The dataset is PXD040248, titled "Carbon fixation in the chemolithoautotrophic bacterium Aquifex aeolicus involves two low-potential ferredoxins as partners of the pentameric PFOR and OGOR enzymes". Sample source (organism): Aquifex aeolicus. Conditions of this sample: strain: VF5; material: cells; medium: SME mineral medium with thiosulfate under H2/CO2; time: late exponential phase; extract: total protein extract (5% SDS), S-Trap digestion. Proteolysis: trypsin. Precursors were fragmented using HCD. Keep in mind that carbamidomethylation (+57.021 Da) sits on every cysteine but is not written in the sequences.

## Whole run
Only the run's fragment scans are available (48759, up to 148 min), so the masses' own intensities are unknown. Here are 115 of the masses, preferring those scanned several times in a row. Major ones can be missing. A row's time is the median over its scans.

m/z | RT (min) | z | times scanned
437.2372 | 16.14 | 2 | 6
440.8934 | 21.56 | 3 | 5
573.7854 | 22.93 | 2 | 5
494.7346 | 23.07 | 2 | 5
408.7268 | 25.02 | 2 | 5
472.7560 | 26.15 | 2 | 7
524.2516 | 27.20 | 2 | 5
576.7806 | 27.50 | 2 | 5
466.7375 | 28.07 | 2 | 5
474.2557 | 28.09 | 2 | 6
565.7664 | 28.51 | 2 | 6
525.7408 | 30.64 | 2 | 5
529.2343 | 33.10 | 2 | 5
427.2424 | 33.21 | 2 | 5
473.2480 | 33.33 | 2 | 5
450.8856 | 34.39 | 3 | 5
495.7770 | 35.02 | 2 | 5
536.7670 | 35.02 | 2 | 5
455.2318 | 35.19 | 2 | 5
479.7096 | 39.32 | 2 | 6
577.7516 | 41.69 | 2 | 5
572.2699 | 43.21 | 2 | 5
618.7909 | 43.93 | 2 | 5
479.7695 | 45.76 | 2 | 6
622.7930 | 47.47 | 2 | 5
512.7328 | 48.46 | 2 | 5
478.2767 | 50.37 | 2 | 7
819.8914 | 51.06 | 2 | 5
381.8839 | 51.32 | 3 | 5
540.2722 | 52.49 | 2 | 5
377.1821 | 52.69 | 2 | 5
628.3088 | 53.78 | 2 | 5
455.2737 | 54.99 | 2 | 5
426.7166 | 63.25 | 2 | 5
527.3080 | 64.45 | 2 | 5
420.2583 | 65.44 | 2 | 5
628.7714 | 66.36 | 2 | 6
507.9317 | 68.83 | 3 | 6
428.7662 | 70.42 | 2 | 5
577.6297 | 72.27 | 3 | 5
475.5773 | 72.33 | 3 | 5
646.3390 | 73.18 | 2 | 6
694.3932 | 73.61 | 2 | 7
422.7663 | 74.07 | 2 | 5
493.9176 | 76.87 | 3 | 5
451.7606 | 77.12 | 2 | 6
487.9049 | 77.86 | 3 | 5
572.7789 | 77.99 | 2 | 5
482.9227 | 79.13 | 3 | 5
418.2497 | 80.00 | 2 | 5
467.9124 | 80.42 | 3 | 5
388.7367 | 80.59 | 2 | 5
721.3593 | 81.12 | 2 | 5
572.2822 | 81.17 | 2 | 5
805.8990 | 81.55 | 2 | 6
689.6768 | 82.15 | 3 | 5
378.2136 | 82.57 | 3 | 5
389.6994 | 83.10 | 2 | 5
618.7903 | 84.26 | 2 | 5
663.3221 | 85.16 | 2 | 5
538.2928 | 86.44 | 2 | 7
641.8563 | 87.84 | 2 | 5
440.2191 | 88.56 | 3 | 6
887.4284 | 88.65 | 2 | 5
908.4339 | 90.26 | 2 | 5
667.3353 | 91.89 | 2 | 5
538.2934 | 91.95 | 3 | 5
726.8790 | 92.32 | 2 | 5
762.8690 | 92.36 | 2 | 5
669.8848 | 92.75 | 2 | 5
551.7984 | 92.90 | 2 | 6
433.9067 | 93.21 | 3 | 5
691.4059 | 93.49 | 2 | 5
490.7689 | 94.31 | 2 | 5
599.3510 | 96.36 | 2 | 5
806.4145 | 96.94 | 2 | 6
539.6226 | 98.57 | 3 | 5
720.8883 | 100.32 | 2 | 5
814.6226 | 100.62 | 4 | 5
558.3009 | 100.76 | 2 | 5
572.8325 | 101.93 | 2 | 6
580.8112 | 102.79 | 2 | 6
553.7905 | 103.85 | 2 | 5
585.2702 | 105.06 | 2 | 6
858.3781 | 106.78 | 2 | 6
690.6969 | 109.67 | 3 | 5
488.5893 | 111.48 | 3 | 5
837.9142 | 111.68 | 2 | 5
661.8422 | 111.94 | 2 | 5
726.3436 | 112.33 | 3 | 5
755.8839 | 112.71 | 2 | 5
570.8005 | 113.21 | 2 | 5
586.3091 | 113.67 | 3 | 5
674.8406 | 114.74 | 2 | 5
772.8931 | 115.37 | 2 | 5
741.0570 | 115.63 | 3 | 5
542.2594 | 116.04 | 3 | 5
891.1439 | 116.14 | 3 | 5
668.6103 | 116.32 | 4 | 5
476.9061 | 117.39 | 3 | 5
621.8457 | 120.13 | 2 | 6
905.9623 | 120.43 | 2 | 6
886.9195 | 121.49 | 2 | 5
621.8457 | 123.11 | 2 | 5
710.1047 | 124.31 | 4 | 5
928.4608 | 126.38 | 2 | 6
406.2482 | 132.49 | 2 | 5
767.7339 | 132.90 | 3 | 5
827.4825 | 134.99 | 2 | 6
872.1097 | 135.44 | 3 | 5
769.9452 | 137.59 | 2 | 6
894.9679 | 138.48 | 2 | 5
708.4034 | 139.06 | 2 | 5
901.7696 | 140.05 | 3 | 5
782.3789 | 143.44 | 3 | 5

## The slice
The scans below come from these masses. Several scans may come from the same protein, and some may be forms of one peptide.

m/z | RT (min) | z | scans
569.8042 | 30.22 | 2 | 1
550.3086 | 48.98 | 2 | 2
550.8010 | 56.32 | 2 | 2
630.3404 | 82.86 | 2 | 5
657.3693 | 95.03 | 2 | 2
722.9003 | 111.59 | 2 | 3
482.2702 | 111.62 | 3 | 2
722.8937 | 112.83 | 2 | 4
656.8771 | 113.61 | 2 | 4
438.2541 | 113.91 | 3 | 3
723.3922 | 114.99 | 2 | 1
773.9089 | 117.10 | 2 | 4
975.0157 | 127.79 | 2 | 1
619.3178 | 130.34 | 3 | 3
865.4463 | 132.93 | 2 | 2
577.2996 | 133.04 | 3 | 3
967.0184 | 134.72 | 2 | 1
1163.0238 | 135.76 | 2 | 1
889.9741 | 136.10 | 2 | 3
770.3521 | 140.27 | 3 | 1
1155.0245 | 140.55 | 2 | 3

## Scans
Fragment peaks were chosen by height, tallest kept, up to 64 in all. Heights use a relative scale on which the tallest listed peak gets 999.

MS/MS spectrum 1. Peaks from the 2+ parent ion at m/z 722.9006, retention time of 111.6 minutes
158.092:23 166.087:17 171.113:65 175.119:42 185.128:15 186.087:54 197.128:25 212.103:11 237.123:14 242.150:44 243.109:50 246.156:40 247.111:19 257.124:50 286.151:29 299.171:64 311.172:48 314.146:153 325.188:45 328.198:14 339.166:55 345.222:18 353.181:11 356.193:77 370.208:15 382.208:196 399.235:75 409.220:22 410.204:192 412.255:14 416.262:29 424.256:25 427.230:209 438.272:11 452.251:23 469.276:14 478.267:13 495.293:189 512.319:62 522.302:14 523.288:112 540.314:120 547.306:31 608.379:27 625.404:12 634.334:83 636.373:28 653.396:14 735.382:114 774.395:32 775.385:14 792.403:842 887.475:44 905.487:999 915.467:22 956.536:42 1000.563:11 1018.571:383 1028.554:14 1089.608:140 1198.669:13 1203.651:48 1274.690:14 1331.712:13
Suggested sequence: LGANAILGTSMAVAR
Estimated confidence: confident
Other possibilities: nothing close
Assigned peaks: y1-NH3 158.092, b2 171.113, y1 175.119, internal-AI 185.128, internal-AN 186.087, b3 242.150, internal-GAN 243.109, y2 246.156, internal-ANA 257.124, internal-NAI 299.171, internal-GANA 314.146, y3-NH3 328.198, b4-NH3 339.166, y3 345.222, b4 356.193, internal-ANAI 370.208, y4-NH3 399.235, b5-H2O 409.220, b5-NH3 410.204, internal-NAIL 412.255, y4 416.262, b5 427.230, a6 512.319, b6-H2O 522.302, b6-NH3 523.288, b6 540.314, y5 547.306, a7 625.404, y6 634.334, b7-NH3 636.373, b7 653.396, y7 735.382, y8-H2O 774.395, y8 792.403, y9-H2O 887.475, y9 905.487, y10-H2O 1000.563, y10 1018.571, y11 1089.608, y12 1203.651, y13 1274.690, y14 1331.712

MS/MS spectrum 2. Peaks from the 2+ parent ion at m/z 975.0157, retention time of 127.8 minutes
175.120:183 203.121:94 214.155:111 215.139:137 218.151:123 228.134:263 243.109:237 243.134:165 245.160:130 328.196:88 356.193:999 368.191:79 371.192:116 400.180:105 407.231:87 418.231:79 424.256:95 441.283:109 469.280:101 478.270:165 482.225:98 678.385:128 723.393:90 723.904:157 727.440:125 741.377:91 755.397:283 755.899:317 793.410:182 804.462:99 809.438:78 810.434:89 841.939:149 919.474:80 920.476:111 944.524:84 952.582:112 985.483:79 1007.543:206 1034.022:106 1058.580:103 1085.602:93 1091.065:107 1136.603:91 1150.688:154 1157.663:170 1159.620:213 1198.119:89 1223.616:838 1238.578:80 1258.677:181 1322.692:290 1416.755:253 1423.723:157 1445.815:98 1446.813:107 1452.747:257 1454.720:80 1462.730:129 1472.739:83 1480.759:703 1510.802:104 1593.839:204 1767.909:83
Suggested sequence: LNQIGTVSETLDTVM(ox)LAK
Estimated confidence: confident
Other possibilities: nothing close
Assigned peaks: internal-TL 215.139, y2 218.151, b2 228.134, internal-NQ 243.109, a3 328.196, b3 356.193, a4 441.283, b4 469.280, y4 478.270, y6 678.385, y7 793.410, y9 1007.543, y11-CH4SO 1159.620, y11 1223.616, y12 1322.692, y14-CH4SO 1416.755, y13 1423.723, b14-NH3 1454.720, y14-H2O 1462.730, y14 1480.759, y15 1593.839
Probable second peptide in the scan: IEQGVDVIDLGVGDPDM(ox)PTPKPIVEAAK, charge 3, m/z 973.84; its peaks: b2 243.134, b3 371.192, y4 418.231, b7 741.377, y9 952.582, y11 1150.688

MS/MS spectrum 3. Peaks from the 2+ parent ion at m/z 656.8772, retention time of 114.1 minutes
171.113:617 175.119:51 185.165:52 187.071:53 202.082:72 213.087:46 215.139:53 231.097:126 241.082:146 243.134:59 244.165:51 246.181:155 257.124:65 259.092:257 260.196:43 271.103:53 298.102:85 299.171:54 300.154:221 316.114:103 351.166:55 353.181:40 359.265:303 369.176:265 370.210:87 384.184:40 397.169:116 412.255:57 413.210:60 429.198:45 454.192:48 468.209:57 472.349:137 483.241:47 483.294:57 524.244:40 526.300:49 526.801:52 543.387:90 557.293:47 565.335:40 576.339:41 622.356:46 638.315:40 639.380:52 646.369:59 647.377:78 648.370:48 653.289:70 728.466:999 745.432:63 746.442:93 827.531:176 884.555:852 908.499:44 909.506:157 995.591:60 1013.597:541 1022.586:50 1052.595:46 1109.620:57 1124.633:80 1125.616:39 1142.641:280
Suggested sequence: GIEEGVANAILVK
Estimated confidence: confident
Other possibilities: nothing close
Assigned peaks: b2 171.113, internal-EG 187.071, internal-IE-CO 215.139, internal-EE-CO 231.097, internal-EE-H2O 241.082, internal-IE 243.134, y2 246.181, internal-ANA 257.124, internal-EE 259.092, internal-EEG-H2O 298.102, internal-NAI 299.171, b3 300.154, internal-EEG 316.114, y3 359.265, internal-ANAI 370.210, internal-NAIL 412.255, b4 429.198, b5-H2O 468.209, y4 472.349, y5 543.387, b7-H2O 638.315, y7 728.466, y8 827.531, y9 884.555, y10-H2O 995.591, y10 1013.597, y11-H2O 1124.633, y11-NH3 1125.616, y11 1142.641

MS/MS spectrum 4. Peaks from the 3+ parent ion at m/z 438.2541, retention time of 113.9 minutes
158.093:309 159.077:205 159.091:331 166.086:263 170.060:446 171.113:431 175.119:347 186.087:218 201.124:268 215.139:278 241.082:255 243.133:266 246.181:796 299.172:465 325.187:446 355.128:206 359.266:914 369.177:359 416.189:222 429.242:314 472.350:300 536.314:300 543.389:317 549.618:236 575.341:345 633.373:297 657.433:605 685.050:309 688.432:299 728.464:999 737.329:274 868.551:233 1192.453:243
The same neutral mass as scan 3, in a different charge state and at about the same time. The peaks in common include scan 3's b2, y2, y3, y4, y5 and y7.
Suggested sequence: GIEEGVANAILVK
Estimated confidence: confident
Other possibilities: nothing close
Assigned peaks: b2 171.113, y2 246.181, internal-NAI 299.172, y3 359.266, y4 472.350, y5 543.389, y6 657.433, y7 728.464

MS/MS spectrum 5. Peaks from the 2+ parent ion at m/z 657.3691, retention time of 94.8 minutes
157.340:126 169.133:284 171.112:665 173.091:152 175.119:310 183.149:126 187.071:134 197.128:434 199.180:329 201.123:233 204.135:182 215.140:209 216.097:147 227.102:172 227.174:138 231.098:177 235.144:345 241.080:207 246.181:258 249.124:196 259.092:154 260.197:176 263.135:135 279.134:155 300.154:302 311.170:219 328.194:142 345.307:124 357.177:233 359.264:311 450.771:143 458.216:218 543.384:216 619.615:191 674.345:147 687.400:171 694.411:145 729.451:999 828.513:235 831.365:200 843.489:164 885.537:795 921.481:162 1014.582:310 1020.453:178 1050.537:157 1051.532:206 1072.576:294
Against scan 4, the neutral mass is about 0.98 Da heavier. The peaks in common include scan 4's b2, y2, y3 and y5. Moved by the same mass: that scan's y7 to 729.451.
Suggested sequence: GIEEGVAN(deam)AILVK
Estimated confidence: confident
Other possibilities: nothing close
Assigned peaks: b2 171.112, y2 246.181, b3 300.154, internal-EGVA 357.177, y3 359.264, y5 543.384, y7 729.451, y8 828.513, y9 885.537, y10 1014.582, b11-H2O 1050.537, b11-NH3 1051.532

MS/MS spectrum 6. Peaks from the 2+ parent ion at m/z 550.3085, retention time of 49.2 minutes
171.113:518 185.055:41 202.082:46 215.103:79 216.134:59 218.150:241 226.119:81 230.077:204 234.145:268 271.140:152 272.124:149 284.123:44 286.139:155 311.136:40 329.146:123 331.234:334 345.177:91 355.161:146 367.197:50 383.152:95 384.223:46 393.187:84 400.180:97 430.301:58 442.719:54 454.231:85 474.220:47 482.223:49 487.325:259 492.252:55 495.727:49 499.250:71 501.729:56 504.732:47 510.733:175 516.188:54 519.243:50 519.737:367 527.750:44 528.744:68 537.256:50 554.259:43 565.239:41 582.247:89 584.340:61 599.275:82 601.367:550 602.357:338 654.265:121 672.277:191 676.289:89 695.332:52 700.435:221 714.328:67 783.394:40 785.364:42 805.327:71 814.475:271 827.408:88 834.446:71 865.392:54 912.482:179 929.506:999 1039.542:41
Suggested sequence: AVDNVNGVIAK
Estimated confidence: confident
Other possibilities: nothing close
Assigned peaks: b2 171.113, internal-DN-CO 202.082, internal-VD 215.103, y2 218.150, internal-DN 230.077, internal-VNG 271.140, b3 286.139, internal-VDN 329.146, y3 331.234, b4-NH3 383.152, internal-NGVI 384.223, b4 400.180, y4 430.301, b5-NH3 482.223, y5 487.325, b5 499.250, y6-NH3 584.340, y6 601.367, y7 700.435, y8 814.475, y9-NH3 912.482, y9 929.506

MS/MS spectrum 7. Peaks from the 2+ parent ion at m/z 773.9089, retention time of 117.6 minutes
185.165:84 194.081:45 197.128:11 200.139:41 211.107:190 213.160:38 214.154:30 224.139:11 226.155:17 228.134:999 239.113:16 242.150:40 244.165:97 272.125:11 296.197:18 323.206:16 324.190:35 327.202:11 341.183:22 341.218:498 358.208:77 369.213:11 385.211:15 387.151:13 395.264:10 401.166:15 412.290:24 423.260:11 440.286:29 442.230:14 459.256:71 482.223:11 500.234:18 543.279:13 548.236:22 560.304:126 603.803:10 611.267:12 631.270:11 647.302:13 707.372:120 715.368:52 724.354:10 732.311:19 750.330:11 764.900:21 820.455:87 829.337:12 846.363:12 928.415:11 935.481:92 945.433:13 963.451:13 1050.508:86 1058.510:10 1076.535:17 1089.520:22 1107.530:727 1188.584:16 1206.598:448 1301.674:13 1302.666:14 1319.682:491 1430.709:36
Suggested sequence: VQLVGDDLFTTNPK
Estimated confidence: confident
Other possibilities: nothing close
Assigned peaks: internal-LV-CO 185.165, a2 200.139, b2-NH3 211.107, internal-LV 213.160, internal-QL-CO 214.154, y2-H2O 226.155, b2 228.134, internal-QL 242.150, y2 244.165, internal-VGD 272.125, b3-H2O 323.206, b3-NH3 324.190, y3-NH3 341.183, b3 341.218, y3 358.208, internal-VGDD 387.151, internal-GDDL 401.166, a4 412.290, b4-NH3 423.260, b4 440.286, y4-NH3 442.230, y4 459.256, y5-NH3 543.279, y5 560.304, y11^2 603.803, y6 707.372, y13-H2O^2 715.368, precursor-H2O^2 764.900, y7 820.455, y8 935.481, y9 1050.508, y10-H2O 1089.520, y10 1107.530, y11-H2O 1188.584, y11 1206.598, y12-H2O 1301.674, y12-NH3 1302.666, y12 1319.682, y13-NH3 1430.709

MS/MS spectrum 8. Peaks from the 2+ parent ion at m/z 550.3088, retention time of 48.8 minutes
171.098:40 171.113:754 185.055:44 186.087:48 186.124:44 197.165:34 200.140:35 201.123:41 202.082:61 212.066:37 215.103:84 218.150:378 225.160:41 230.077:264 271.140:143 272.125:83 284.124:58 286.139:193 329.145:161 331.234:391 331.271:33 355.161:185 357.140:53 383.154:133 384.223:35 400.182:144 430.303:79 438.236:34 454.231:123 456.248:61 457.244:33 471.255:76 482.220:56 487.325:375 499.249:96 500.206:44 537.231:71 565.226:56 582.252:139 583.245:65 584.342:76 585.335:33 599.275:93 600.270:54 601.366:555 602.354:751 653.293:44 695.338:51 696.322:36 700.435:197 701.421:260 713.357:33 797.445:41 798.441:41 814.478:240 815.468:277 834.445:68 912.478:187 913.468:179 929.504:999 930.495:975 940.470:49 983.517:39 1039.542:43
The same precursor as scan 6 and at about the same time. Shared peaks include that scan's y2, y3, y4, y5, y6, y7, y8 and y9.
Suggested sequence: AVDNVNGVIAK
Estimated confidence: confident
Other possibilities: nothing close
Assigned peaks: b2 171.113, y2-H2O 200.140, y2-NH3 201.123, internal-DN-CO 202.082, internal-VD 215.103, y2 218.150, internal-DN 230.077, internal-VNG 271.140, b3 286.139, internal-VDN 329.145, y3 331.234, b4-NH3 383.154, internal-NGVI 384.223, b4 400.182, y4 430.303, y9-H2O^2 456.248, a5 471.255, b5-NH3 482.220, y5 487.325, b5 499.249, y6-NH3 584.342, y6 601.366, b7-NH3 653.293, y7 700.435, y8-NH3 797.445, y8 814.478, y9-NH3 912.478, y9 929.504

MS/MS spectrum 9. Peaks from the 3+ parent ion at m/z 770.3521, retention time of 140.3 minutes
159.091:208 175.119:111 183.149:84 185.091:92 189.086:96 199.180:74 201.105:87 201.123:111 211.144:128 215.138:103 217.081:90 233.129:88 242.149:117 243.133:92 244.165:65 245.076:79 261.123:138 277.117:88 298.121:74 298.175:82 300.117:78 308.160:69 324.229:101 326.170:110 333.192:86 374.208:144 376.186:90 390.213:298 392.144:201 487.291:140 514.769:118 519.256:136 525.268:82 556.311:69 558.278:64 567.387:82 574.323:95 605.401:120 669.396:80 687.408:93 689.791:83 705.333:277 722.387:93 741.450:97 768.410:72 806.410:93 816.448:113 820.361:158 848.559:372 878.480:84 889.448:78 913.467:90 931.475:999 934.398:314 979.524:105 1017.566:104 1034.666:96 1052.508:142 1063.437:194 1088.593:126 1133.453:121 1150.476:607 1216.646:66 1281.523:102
Suggested sequence: YPIISIEDPMSENDWEGWK
Estimated confidence: confident
Other possibilities: nothing close
Assigned peaks: immonium W 159.091, internal-PI-CO 183.149, internal-SE-CO 189.086, internal-IS 201.123, internal-PI 211.144, internal-IE-CO 215.138, internal-SE 217.081, a2 233.129, internal-IE 243.133, internal-ED 245.076, b2 261.123, internal-PII 324.229, y2 333.192, b3 374.208, y3 390.213, b4 487.291, y4 519.256, b5-H2O 556.311, b5 574.323, b6-H2O 669.396, b6 687.408, y11^2 689.791, y5 705.333, b7 816.448, y6 820.361, b8-H2O 913.467, b8 931.475, y7 934.398, y8 1063.437, y9-NH3 1133.453, y9 1150.476, y10 1281.523

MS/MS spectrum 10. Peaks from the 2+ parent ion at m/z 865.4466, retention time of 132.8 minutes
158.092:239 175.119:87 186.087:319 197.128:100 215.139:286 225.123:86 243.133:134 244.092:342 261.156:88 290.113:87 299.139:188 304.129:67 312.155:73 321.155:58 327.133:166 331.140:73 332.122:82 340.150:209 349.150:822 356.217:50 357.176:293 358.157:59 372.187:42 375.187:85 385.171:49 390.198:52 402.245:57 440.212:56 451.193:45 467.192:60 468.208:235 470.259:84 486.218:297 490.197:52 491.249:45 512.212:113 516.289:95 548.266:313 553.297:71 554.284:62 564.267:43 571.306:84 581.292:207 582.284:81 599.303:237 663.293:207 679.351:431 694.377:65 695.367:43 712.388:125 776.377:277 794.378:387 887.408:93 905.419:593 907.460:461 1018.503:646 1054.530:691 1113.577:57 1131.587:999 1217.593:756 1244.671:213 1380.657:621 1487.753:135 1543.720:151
Suggested sequence: EIDQILIELDGTENK
Estimated confidence: confident
Other possibilities: nothing close
Assigned peaks: a2 215.139, b2-H2O 225.123, b2 243.133, internal-DQ 244.092, y2 261.156, b3-H2O 340.150, internal-LIE 356.217, internal-IDQ 357.176, b3 358.157, y3-H2O 372.187, y3 390.198, b4-H2O 468.208, internal-IDQI 470.259, b4 486.218, y4 491.249, y5 548.266, a5 571.306, b5-H2O 581.292, b5 599.303, y6 663.293, b6-H2O 694.377, b6 712.388, y7 776.377, y8-H2O 887.408, y8 905.419, y9 1018.503, y10-H2O 1113.577, y10 1131.587, y11 1244.671, y13 1487.753

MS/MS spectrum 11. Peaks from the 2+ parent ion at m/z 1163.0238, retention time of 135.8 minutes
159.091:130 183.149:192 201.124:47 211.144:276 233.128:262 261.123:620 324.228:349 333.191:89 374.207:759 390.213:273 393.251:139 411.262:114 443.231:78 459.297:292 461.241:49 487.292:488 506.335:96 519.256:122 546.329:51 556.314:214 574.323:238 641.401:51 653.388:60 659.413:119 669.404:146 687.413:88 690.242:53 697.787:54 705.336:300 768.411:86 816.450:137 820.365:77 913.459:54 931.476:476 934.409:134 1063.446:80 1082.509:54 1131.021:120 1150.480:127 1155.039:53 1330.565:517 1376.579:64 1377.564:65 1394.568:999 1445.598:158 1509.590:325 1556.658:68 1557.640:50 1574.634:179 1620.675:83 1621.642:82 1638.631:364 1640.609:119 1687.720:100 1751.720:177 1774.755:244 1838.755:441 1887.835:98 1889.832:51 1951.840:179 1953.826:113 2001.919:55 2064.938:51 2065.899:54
Against scan 9, the neutral mass is about 16.00 Da heavier. Shared peaks include that scan's y2, y3, y4, y5, y6, y7, y8 and y9. Shifted by that mass, divided by the ion's charge: scan 9's y11^2 to 697.787.
Suggested sequence: YPIISIEDPM(ox)SENDWEGWK
Estimated confidence: confident
Other possibilities: nothing close
Assigned peaks: immonium W 159.091, internal-PI-CO 183.149, internal-IS 201.124, internal-PI 211.144, a2 233.128, b2 261.123, internal-PII 324.228, y2 333.191, b3 374.207, y3 390.213, internal-PIIS 411.262, a4 459.297, b4 487.292, y4 519.256, a5 546.329, b5-H2O 556.314, b5 574.323, internal-PIISIE 653.388, a6 659.413, b6 687.413, internal-PM(ox)SEND 690.242, y11^2 697.787, y5 705.336, b7 816.450, y6 820.365, b8-H2O 913.459, b8 931.476, y7 934.409, y8 1063.446, precursor-CH4SO^2 1131.021, y9 1150.480, y11-CH4SO 1330.565, y11 1394.568, y12-CH4SO 1445.598, y12 1509.590, y13-CH4SO 1574.634, y13 1638.631, y14-CH4SO 1687.720, y14 1751.720, y15-CH4SO 1774.755, y15 1838.755, y16-CH4SO 1887.835, y16 1951.840, y17 2064.938

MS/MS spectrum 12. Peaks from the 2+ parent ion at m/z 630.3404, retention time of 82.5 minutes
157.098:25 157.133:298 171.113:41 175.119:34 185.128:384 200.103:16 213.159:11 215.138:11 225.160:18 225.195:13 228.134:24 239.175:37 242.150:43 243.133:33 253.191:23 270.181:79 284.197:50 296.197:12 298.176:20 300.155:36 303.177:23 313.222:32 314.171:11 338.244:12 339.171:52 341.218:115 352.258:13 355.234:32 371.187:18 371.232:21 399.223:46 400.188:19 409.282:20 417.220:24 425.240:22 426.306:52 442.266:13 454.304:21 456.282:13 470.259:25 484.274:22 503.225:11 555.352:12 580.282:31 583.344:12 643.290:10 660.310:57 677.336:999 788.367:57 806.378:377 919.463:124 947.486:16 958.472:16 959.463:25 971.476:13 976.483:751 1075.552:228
Suggested sequence: ALVGLEPYNQR
Estimated confidence: confident
Other possibilities: nothing close
Assigned peaks: internal-VG 157.098, a2 157.133, internal-GL 171.113, y1 175.119, b2 185.128, internal-LV 213.159, internal-LE-CO 215.138, internal-LE 243.133, internal-LVG 270.181, b3 284.197, internal-GLE 300.155, y2 303.177, a4 313.222, y5^2 339.171, b4 341.218, internal-VGLE 399.223, y3 417.220, a5 426.306, b5 454.304, internal-PYNQ 503.225, a6 555.352, y4 580.282, b6 583.344, y5-NH3 660.310, y5 677.336, y6-H2O 788.367, y6 806.378, y7 919.463, y8-H2O 958.472, y8-NH3 959.463, y8 976.483, y9 1075.552

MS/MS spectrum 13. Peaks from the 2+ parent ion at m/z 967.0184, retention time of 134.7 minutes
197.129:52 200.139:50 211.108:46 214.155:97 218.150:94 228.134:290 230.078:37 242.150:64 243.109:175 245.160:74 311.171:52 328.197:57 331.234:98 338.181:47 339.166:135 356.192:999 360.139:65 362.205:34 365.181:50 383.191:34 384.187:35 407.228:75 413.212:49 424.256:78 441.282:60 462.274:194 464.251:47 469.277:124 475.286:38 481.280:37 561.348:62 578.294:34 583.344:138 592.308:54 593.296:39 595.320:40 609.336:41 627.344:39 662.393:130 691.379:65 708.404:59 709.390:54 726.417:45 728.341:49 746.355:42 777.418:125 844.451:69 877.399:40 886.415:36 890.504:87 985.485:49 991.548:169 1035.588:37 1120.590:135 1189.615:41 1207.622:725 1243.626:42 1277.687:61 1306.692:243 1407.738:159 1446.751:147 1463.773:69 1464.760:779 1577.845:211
Compared with scan 2, this peptide measures about 15.99 Da lighter. Shared peaks include scan 2's b2, b3, b4 and y2. Moved by the same mass: that scan's y4 to 462.274, y6 to 662.393, y7 to 777.418, y9 to 991.548, y11 to 1207.622.
Suggested sequence: LNQIGTVSETLDTVMLAK
Estimated confidence: confident
Other possibilities: nothing close
Assigned peaks: a2 200.139, b2-NH3 211.108, internal-QI-CO 214.155, y2 218.150, b2 228.134, internal-QI 242.150, internal-NQ 243.109, a3 328.197, y3 331.234, b3-H2O 338.181, b3-NH3 339.166, b3 356.192, internal-NQIG 413.212, a4 441.282, y4 462.274, b4 469.277, y5 561.348, b6-H2O 609.336, b6 627.344, y6 662.393, b7-H2O 708.404, b7-NH3 709.390, b7 726.417, y7 777.418, y16-H2O^2 844.451, y8 890.504, y9 991.548, y10 1120.590, y11-H2O 1189.615, y11 1207.622, y12 1306.692, y13 1407.738, y14-H2O 1446.751, y14 1464.760, y15 1577.845

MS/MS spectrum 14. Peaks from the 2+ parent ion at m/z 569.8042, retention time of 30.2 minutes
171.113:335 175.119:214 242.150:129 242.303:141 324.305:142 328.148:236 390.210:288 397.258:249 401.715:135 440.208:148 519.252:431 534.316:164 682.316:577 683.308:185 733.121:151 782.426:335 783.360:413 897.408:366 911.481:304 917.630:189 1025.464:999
Suggested sequence: AGVETFHHLK
Estimated confidence: confident
Other possibilities: nothing close
Assigned peaks: y3 397.258, b8^2 440.208, y4 534.316, y6 782.426, y7 911.481

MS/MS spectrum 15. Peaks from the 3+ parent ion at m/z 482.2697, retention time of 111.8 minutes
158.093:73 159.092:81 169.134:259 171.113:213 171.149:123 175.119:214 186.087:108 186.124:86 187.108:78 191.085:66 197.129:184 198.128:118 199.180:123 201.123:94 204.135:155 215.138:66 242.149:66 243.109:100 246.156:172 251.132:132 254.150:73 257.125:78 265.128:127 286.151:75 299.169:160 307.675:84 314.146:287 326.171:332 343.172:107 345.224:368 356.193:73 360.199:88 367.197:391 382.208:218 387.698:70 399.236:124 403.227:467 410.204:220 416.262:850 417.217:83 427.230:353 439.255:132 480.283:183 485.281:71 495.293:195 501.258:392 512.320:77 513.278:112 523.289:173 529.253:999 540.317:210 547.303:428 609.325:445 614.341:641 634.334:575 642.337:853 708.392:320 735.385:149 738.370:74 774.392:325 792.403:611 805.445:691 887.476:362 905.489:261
Same neutral mass as scan 1, at another charge and at about the same time. Recurring here: that scan's y2, y3, y4, y5, y6, y7, y8 and y9.
Suggested sequence: LGANAILGTSMAVAR
Estimated confidence: confident
Other possibilities: nothing close
Assigned peaks: y1-NH3 158.093, b2 171.113, y1 175.119, b3 242.149, internal-GAN 243.109, y2 246.156, internal-ANA 257.125, internal-NAI 299.169, internal-GANA 314.146, y3 345.224, b4 356.193, y8-H2O^2 387.698, y4-NH3 399.236, b5-NH3 410.204, y4 416.262, b5 427.230, a6 512.320, b6-NH3 523.289, b6 540.317, y5 547.303, y6 634.334, y7 735.385, y8-H2O 774.392, y8 792.403, y9-H2O 887.476, y9 905.489

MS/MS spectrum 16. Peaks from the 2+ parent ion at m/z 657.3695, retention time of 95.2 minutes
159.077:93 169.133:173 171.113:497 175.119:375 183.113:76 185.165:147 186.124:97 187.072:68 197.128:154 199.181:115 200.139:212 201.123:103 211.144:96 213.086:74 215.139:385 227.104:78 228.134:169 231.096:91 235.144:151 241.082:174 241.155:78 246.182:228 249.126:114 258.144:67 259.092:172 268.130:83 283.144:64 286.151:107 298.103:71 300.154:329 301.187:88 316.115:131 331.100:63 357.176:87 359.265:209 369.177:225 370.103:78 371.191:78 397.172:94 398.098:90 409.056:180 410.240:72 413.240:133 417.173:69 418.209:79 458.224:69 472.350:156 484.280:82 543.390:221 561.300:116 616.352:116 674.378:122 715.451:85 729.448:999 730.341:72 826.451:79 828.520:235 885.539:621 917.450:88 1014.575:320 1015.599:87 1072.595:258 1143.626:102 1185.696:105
Same precursor as scan 5 and at about the same time. Shared peaks include scan 5's b3, y2, y3, y5, y7, y8, y9 and y10.
Suggested sequence: GIEEGVAN(deam)AILVK
Estimated confidence: confident
Other possibilities: nothing close
Assigned peaks: b2 171.113, internal-GVA 228.134, y2 246.182, internal-EEG-H2O 298.103, b3 300.154, internal-EEG 316.115, internal-EGVA 357.176, y3 359.265, internal-AN(deam)AI 371.191, internal-N(deam)AIL 413.240, y4 472.350, y5 543.390, y7 729.448, y8 828.520, y9 885.539, y10 1014.575, y11 1143.626

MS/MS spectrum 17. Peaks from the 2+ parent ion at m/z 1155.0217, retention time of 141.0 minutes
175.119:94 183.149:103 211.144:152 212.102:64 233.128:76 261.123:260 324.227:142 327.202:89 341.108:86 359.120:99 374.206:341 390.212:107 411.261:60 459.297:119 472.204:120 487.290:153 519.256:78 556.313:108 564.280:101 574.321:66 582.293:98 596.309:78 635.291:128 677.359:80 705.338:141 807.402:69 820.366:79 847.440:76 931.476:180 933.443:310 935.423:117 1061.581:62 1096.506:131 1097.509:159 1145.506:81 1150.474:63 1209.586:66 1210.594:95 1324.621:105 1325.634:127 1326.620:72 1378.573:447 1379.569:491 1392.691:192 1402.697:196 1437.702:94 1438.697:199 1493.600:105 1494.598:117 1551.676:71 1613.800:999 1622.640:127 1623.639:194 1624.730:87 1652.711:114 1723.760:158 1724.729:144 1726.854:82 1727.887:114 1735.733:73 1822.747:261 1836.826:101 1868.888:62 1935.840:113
The same neutral mass as scan 9, at another charge. The peaks in common include scan 9's b4, b5, b8, y3, y4, y5, y6 and y9.
Suggested sequence: YPIISIEDPMSENDWEGWK
Estimated confidence: confident
Other possibilities: nothing close
Assigned peaks: a2 233.128, b2 261.123, internal-PII 324.227, internal-END-H2O 341.108, internal-END 359.120, b3 374.206, y3 390.212, internal-PIIS 411.261, a4 459.297, b4 487.290, y4 519.256, b5-H2O 556.313, b5 574.321, y5 705.338, y6 820.366, b8 931.476, y9 1150.474, y11 1378.573, y11+i 1379.569, y12 1493.600, y12+i 1494.598, y13 1622.640, y13+i 1623.639, y14 1735.733, y15 1822.747, y16 1935.840

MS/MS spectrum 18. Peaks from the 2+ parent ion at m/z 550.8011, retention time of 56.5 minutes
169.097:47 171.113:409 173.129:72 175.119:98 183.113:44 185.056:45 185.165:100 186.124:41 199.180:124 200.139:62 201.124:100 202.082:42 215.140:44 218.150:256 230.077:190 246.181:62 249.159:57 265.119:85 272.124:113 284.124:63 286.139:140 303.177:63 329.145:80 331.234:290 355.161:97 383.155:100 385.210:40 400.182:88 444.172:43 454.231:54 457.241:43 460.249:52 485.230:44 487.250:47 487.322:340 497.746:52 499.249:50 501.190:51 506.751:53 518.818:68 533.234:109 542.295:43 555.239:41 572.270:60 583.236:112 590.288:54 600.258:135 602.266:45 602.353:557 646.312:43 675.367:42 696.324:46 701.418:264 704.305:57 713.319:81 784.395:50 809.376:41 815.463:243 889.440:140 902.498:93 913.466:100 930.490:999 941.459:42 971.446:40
Compared with scan 8, the neutral mass is about 0.98 Da heavier. Recurring here: that scan's b2, b3, b4, b5, y2, y3 and y5. Moved by the same mass: that scan's y6 to 602.353, y7 to 701.418, y8 to 815.463, y9 to 930.490.
Suggested sequence: AVDNVN(deam)GVIAK
Estimated confidence: confident
Other possibilities: nothing close
Assigned peaks: b2 171.113, y2-H2O 200.139, y2-NH3 201.124, internal-DN-CO 202.082, y2 218.150, internal-DN 230.077, internal-VN(deam)G 272.124, b3 286.139, internal-VDN 329.145, y3 331.234, b4-NH3 383.155, internal-N(deam)GVI 385.210, b4 400.182, internal-DNVN(deam) 444.172, y5 487.322, b5 499.249, y6 602.353, y7 701.418, y8 815.463, y9-NH3 913.466, y9 930.490

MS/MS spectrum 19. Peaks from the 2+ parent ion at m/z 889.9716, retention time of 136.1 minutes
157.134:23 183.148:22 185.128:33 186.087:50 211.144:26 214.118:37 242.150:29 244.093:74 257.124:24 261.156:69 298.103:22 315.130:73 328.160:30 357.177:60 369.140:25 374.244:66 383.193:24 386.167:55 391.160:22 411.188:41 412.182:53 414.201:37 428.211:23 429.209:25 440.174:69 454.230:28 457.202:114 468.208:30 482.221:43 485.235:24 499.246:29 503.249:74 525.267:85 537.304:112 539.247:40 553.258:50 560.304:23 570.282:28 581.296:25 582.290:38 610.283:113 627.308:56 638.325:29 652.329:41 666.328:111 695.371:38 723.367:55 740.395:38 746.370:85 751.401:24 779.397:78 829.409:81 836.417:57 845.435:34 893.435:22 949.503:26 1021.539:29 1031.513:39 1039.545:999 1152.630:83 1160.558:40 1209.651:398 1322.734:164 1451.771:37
Suggested sequence: AAANELGIPLYEYLGGK
Estimated confidence: confident
Other possibilities: nothing close
Assigned peaks: internal-IP-CO 183.148, internal-AN 186.087, internal-IP 211.144, b3 214.118, internal-NE 244.093, internal-AAN 257.124, y3 261.156, internal-ANE 315.130, b4 328.160, internal-NEL 357.177, y4 374.244, internal-AANE 386.167, internal-NELG 414.201, internal-ANEL 428.211, a5 429.209, b5-NH3 440.174, b5 457.202, internal-PLYE 503.249, y5 537.304, b6-NH3 553.258, b6 570.282, b7-NH3 610.283, b7 627.308, b8-NH3 723.367, b8 740.395, internal-PLYEYL 779.397, y7 829.409, y9-H2O 1021.539, y9 1039.545, y10 1152.630, y11 1209.651, y12 1322.734, y13 1451.771
Probable second peptide in the scan: IAGFDIEWVGEGINEK, charge 2, m/z 888.94; its peaks: b2 185.128, b3 242.150, y5 560.304, b7 746.370, y8 845.435, b9 1031.513, y10 1160.558

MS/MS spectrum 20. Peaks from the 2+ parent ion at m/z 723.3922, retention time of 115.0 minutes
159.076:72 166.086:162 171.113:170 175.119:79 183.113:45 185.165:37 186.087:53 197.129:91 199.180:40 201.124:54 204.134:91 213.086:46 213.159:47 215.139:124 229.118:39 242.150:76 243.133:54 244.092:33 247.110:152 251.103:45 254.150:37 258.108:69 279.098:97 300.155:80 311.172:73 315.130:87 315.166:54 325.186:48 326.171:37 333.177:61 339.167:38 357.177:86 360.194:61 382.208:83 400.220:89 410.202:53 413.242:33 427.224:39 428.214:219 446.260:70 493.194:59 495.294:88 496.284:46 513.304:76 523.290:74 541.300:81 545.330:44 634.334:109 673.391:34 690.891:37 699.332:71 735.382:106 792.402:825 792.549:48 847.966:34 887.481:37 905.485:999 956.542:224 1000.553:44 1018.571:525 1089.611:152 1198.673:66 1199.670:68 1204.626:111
Compared with scan 15, this peptide measures about 0.98 Da heavier. The peaks in common include that scan's b2, b3, y1, y6, y7, y8 and y9. Shifted by that mass: scan 15's b4 to 357.177, b5 to 428.214, b6 to 541.300.
Suggested sequence: LGAN(deam)AILGTSMAVAR
Estimated confidence: confident
Other possibilities: nothing close
Assigned peaks: internal-GT 159.076, b2 171.113, y1 175.119, b3 242.150, internal-GAN(deam) 244.092, internal-AN(deam)A 258.108, internal-N(deam)AI 300.155, internal-GAN(deam)A 315.130, b4-H2O 339.167, b4 357.177, a5 400.220, b5-H2O 410.202, internal-N(deam)AIL 413.242, b5 428.214, a6 513.304, b6-H2O 523.290, b6 541.300, y6 634.334, y7 735.382, y8 792.402, y9-H2O 887.481, y9 905.485, y10-H2O 1000.553, y10 1018.571, y11 1089.611, y12 1204.626

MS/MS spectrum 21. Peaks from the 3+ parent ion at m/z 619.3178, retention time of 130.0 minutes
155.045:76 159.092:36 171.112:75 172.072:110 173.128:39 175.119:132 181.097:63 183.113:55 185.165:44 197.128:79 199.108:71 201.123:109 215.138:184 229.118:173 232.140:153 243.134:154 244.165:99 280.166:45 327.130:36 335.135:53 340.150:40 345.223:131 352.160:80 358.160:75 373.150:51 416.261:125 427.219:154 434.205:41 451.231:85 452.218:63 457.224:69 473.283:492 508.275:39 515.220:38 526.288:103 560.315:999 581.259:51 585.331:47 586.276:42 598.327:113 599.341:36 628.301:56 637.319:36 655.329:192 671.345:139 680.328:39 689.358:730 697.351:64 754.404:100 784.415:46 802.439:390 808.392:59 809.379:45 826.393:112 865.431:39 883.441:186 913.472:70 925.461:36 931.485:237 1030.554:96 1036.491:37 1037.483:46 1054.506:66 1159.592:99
Suggested sequence: GNPTVEVEVELESGALGR
Estimated confidence: confident
Other possibilities: nothing close
Assigned peaks: b2-NH3 155.045, internal-LG 171.112, b2 172.072, internal-TV-CO 173.128, y1 175.119, internal-PT-H2O 181.097, internal-TV-H2O 183.113, internal-PT 199.108, internal-TV 201.123, internal-EL-CO 215.138, internal-VE 229.118, y2 232.140, internal-EL 243.134, internal-EVE-H2O 340.150, y3 345.223, b4-H2O 352.160, internal-EVE 358.160, y4 416.261, internal-PTVE 427.219, b5-H2O 451.231, b5-NH3 452.218, y5 473.283, internal-PTVEV 526.288, y6 560.315, b6-NH3 581.259, internal-PTVEVE 655.329, y7-H2O 671.345, b7-NH3 680.328, y7 689.358, b7 697.351, y8 802.439, b8 826.393, y9-H2O 913.472, b9 925.461, y9 931.485, y10 1030.554, b10-H2O 1036.491, b10-NH3 1037.483, b10 1054.506, y11 1159.592

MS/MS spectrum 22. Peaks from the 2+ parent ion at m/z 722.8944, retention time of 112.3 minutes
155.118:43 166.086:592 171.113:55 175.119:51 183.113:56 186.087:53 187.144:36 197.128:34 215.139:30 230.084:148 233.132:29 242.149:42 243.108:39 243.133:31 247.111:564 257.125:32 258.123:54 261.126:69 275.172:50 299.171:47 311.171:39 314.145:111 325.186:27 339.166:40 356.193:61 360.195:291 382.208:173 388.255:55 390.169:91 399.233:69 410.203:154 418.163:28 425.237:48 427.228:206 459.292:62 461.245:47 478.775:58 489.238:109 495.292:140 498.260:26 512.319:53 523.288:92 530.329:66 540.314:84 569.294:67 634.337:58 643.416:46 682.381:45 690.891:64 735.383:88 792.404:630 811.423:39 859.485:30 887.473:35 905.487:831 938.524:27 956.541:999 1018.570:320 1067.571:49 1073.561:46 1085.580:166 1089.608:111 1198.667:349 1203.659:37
Same precursor as scan 1. Shared peaks include that scan's y1, y6, y7, y8, y9, y10, y11 and y12.
Suggested sequence: LGANAILGTSMAVAR
Estimated confidence: probable
Other possibilities: nothing close
Assigned peaks: b2 171.113, y1 175.119, b3 242.149, internal-GAN 243.108, internal-ANA 257.125, internal-NAI 299.171, internal-GANA 314.145, b4-NH3 339.166, b4 356.193, y4-NH3 399.233, b5-NH3 410.203, b5 427.228, a6 512.319, b6-NH3 523.288, b6 540.314, y6 634.337, y7 735.383, y8 792.404, y9-H2O 887.473, y9 905.487, y10 1018.570, y11 1089.608, y12 1203.659
Probable second peptide in the scan: VM(ox)LEPSEIAALGAK, charge 2, m/z 722.89; its peaks: b2 247.111, y3 275.172, b3 360.195, y4 388.255, y5 459.292, b4 489.238, y6 530.329, y7 643.416, y9 859.485, y10 956.541, y11 1085.580, y12 1198.667

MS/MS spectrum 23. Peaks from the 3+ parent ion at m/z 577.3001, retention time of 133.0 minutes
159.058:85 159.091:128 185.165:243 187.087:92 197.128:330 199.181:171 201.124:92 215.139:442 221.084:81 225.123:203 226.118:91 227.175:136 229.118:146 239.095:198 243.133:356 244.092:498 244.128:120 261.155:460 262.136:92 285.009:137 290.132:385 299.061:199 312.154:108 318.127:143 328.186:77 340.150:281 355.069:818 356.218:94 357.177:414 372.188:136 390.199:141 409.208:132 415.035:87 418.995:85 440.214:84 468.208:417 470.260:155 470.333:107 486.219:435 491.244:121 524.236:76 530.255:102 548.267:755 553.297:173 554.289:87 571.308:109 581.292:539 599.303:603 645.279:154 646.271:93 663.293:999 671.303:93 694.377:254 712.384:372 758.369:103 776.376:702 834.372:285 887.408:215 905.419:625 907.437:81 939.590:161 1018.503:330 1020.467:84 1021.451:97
Same neutral mass as scan 10, at another charge and at about the same time. Shared peaks include scan 10's y2, y3, y4, y5, y6, y7, y8 and y9.
Suggested sequence: EIDQILIELDGTENK
Estimated confidence: confident
Other possibilities: nothing close
Assigned peaks: y3-NH3^2 187.087, internal-IL-CO 199.181, internal-ID-CO 201.124, a2 215.139, b2-H2O 225.123, internal-IL 227.175, internal-ID 229.118, b2 243.133, internal-DQ 244.092, y2-NH3 244.128, y2 261.155, b3-H2O 340.150, internal-LIE 356.218, internal-IDQ 357.177, y3-H2O 372.188, y3 390.199, b4-H2O 468.208, internal-IDQI 470.260, b4 486.219, y4 491.244, y5-H2O 530.255, y5 548.267, a5 571.308, b5-H2O 581.292, b5 599.303, y6-H2O 645.279, y6-NH3 646.271, y6 663.293, b6-H2O 694.377, b6 712.384, y7-H2O 758.369, y7 776.376, y8-H2O 887.408, y8 905.419, y9 1018.503

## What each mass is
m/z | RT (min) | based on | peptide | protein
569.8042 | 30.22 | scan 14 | AGVETFHHLK | eno
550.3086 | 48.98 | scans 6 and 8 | AVDNVNGVIAK | eno
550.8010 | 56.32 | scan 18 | AVDNVN(deam)GVIAK | eno
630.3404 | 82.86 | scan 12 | ALVGLEPYNQR | eno
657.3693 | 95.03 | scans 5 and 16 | GIEEGVAN(deam)AILVK | eno
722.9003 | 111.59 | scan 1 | LGANAILGTSMAVAR | eno
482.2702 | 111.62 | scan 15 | LGANAILGTSMAVAR | eno
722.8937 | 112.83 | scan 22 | LGANAILGTSMAVAR | eno
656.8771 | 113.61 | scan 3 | GIEEGVANAILVK | eno
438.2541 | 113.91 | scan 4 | GIEEGVANAILVK | eno
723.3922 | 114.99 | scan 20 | LGAN(deam)AILGTSMAVAR | eno
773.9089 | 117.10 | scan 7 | VQLVGDDLFTTNPK | eno
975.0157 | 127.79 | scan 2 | LNQIGTVSETLDTVM(ox)LAK | eno
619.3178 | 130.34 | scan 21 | GNPTVEVEVELESGALGR | eno
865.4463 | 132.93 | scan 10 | EIDQILIELDGTENK | eno
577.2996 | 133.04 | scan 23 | EIDQILIELDGTENK | eno
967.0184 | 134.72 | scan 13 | LNQIGTVSETLDTVMLAK | eno
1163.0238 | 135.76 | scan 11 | YPIISIEDPM(ox)SENDWEGWK | eno
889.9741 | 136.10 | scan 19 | AAANELGIPLYEYLGGK | eno
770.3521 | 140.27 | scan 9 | YPIISIEDPMSENDWEGWK | eno
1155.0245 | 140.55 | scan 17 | YPIISIEDPMSENDWEGWK | eno

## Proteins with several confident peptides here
- Scans 1, 2, 3, 4, 5, 6, 7, 8, 9, 10, 11, 12, 13, 14, 15, 16, 17, 18, 19, 20, 21, 22 and 23: 11 peptides of Enolase (eno, O66778). These scans cover residues 17-34, 67-103, 106-137, 181-190, 277-295, 305-318 and 323-353 of its 426 residues.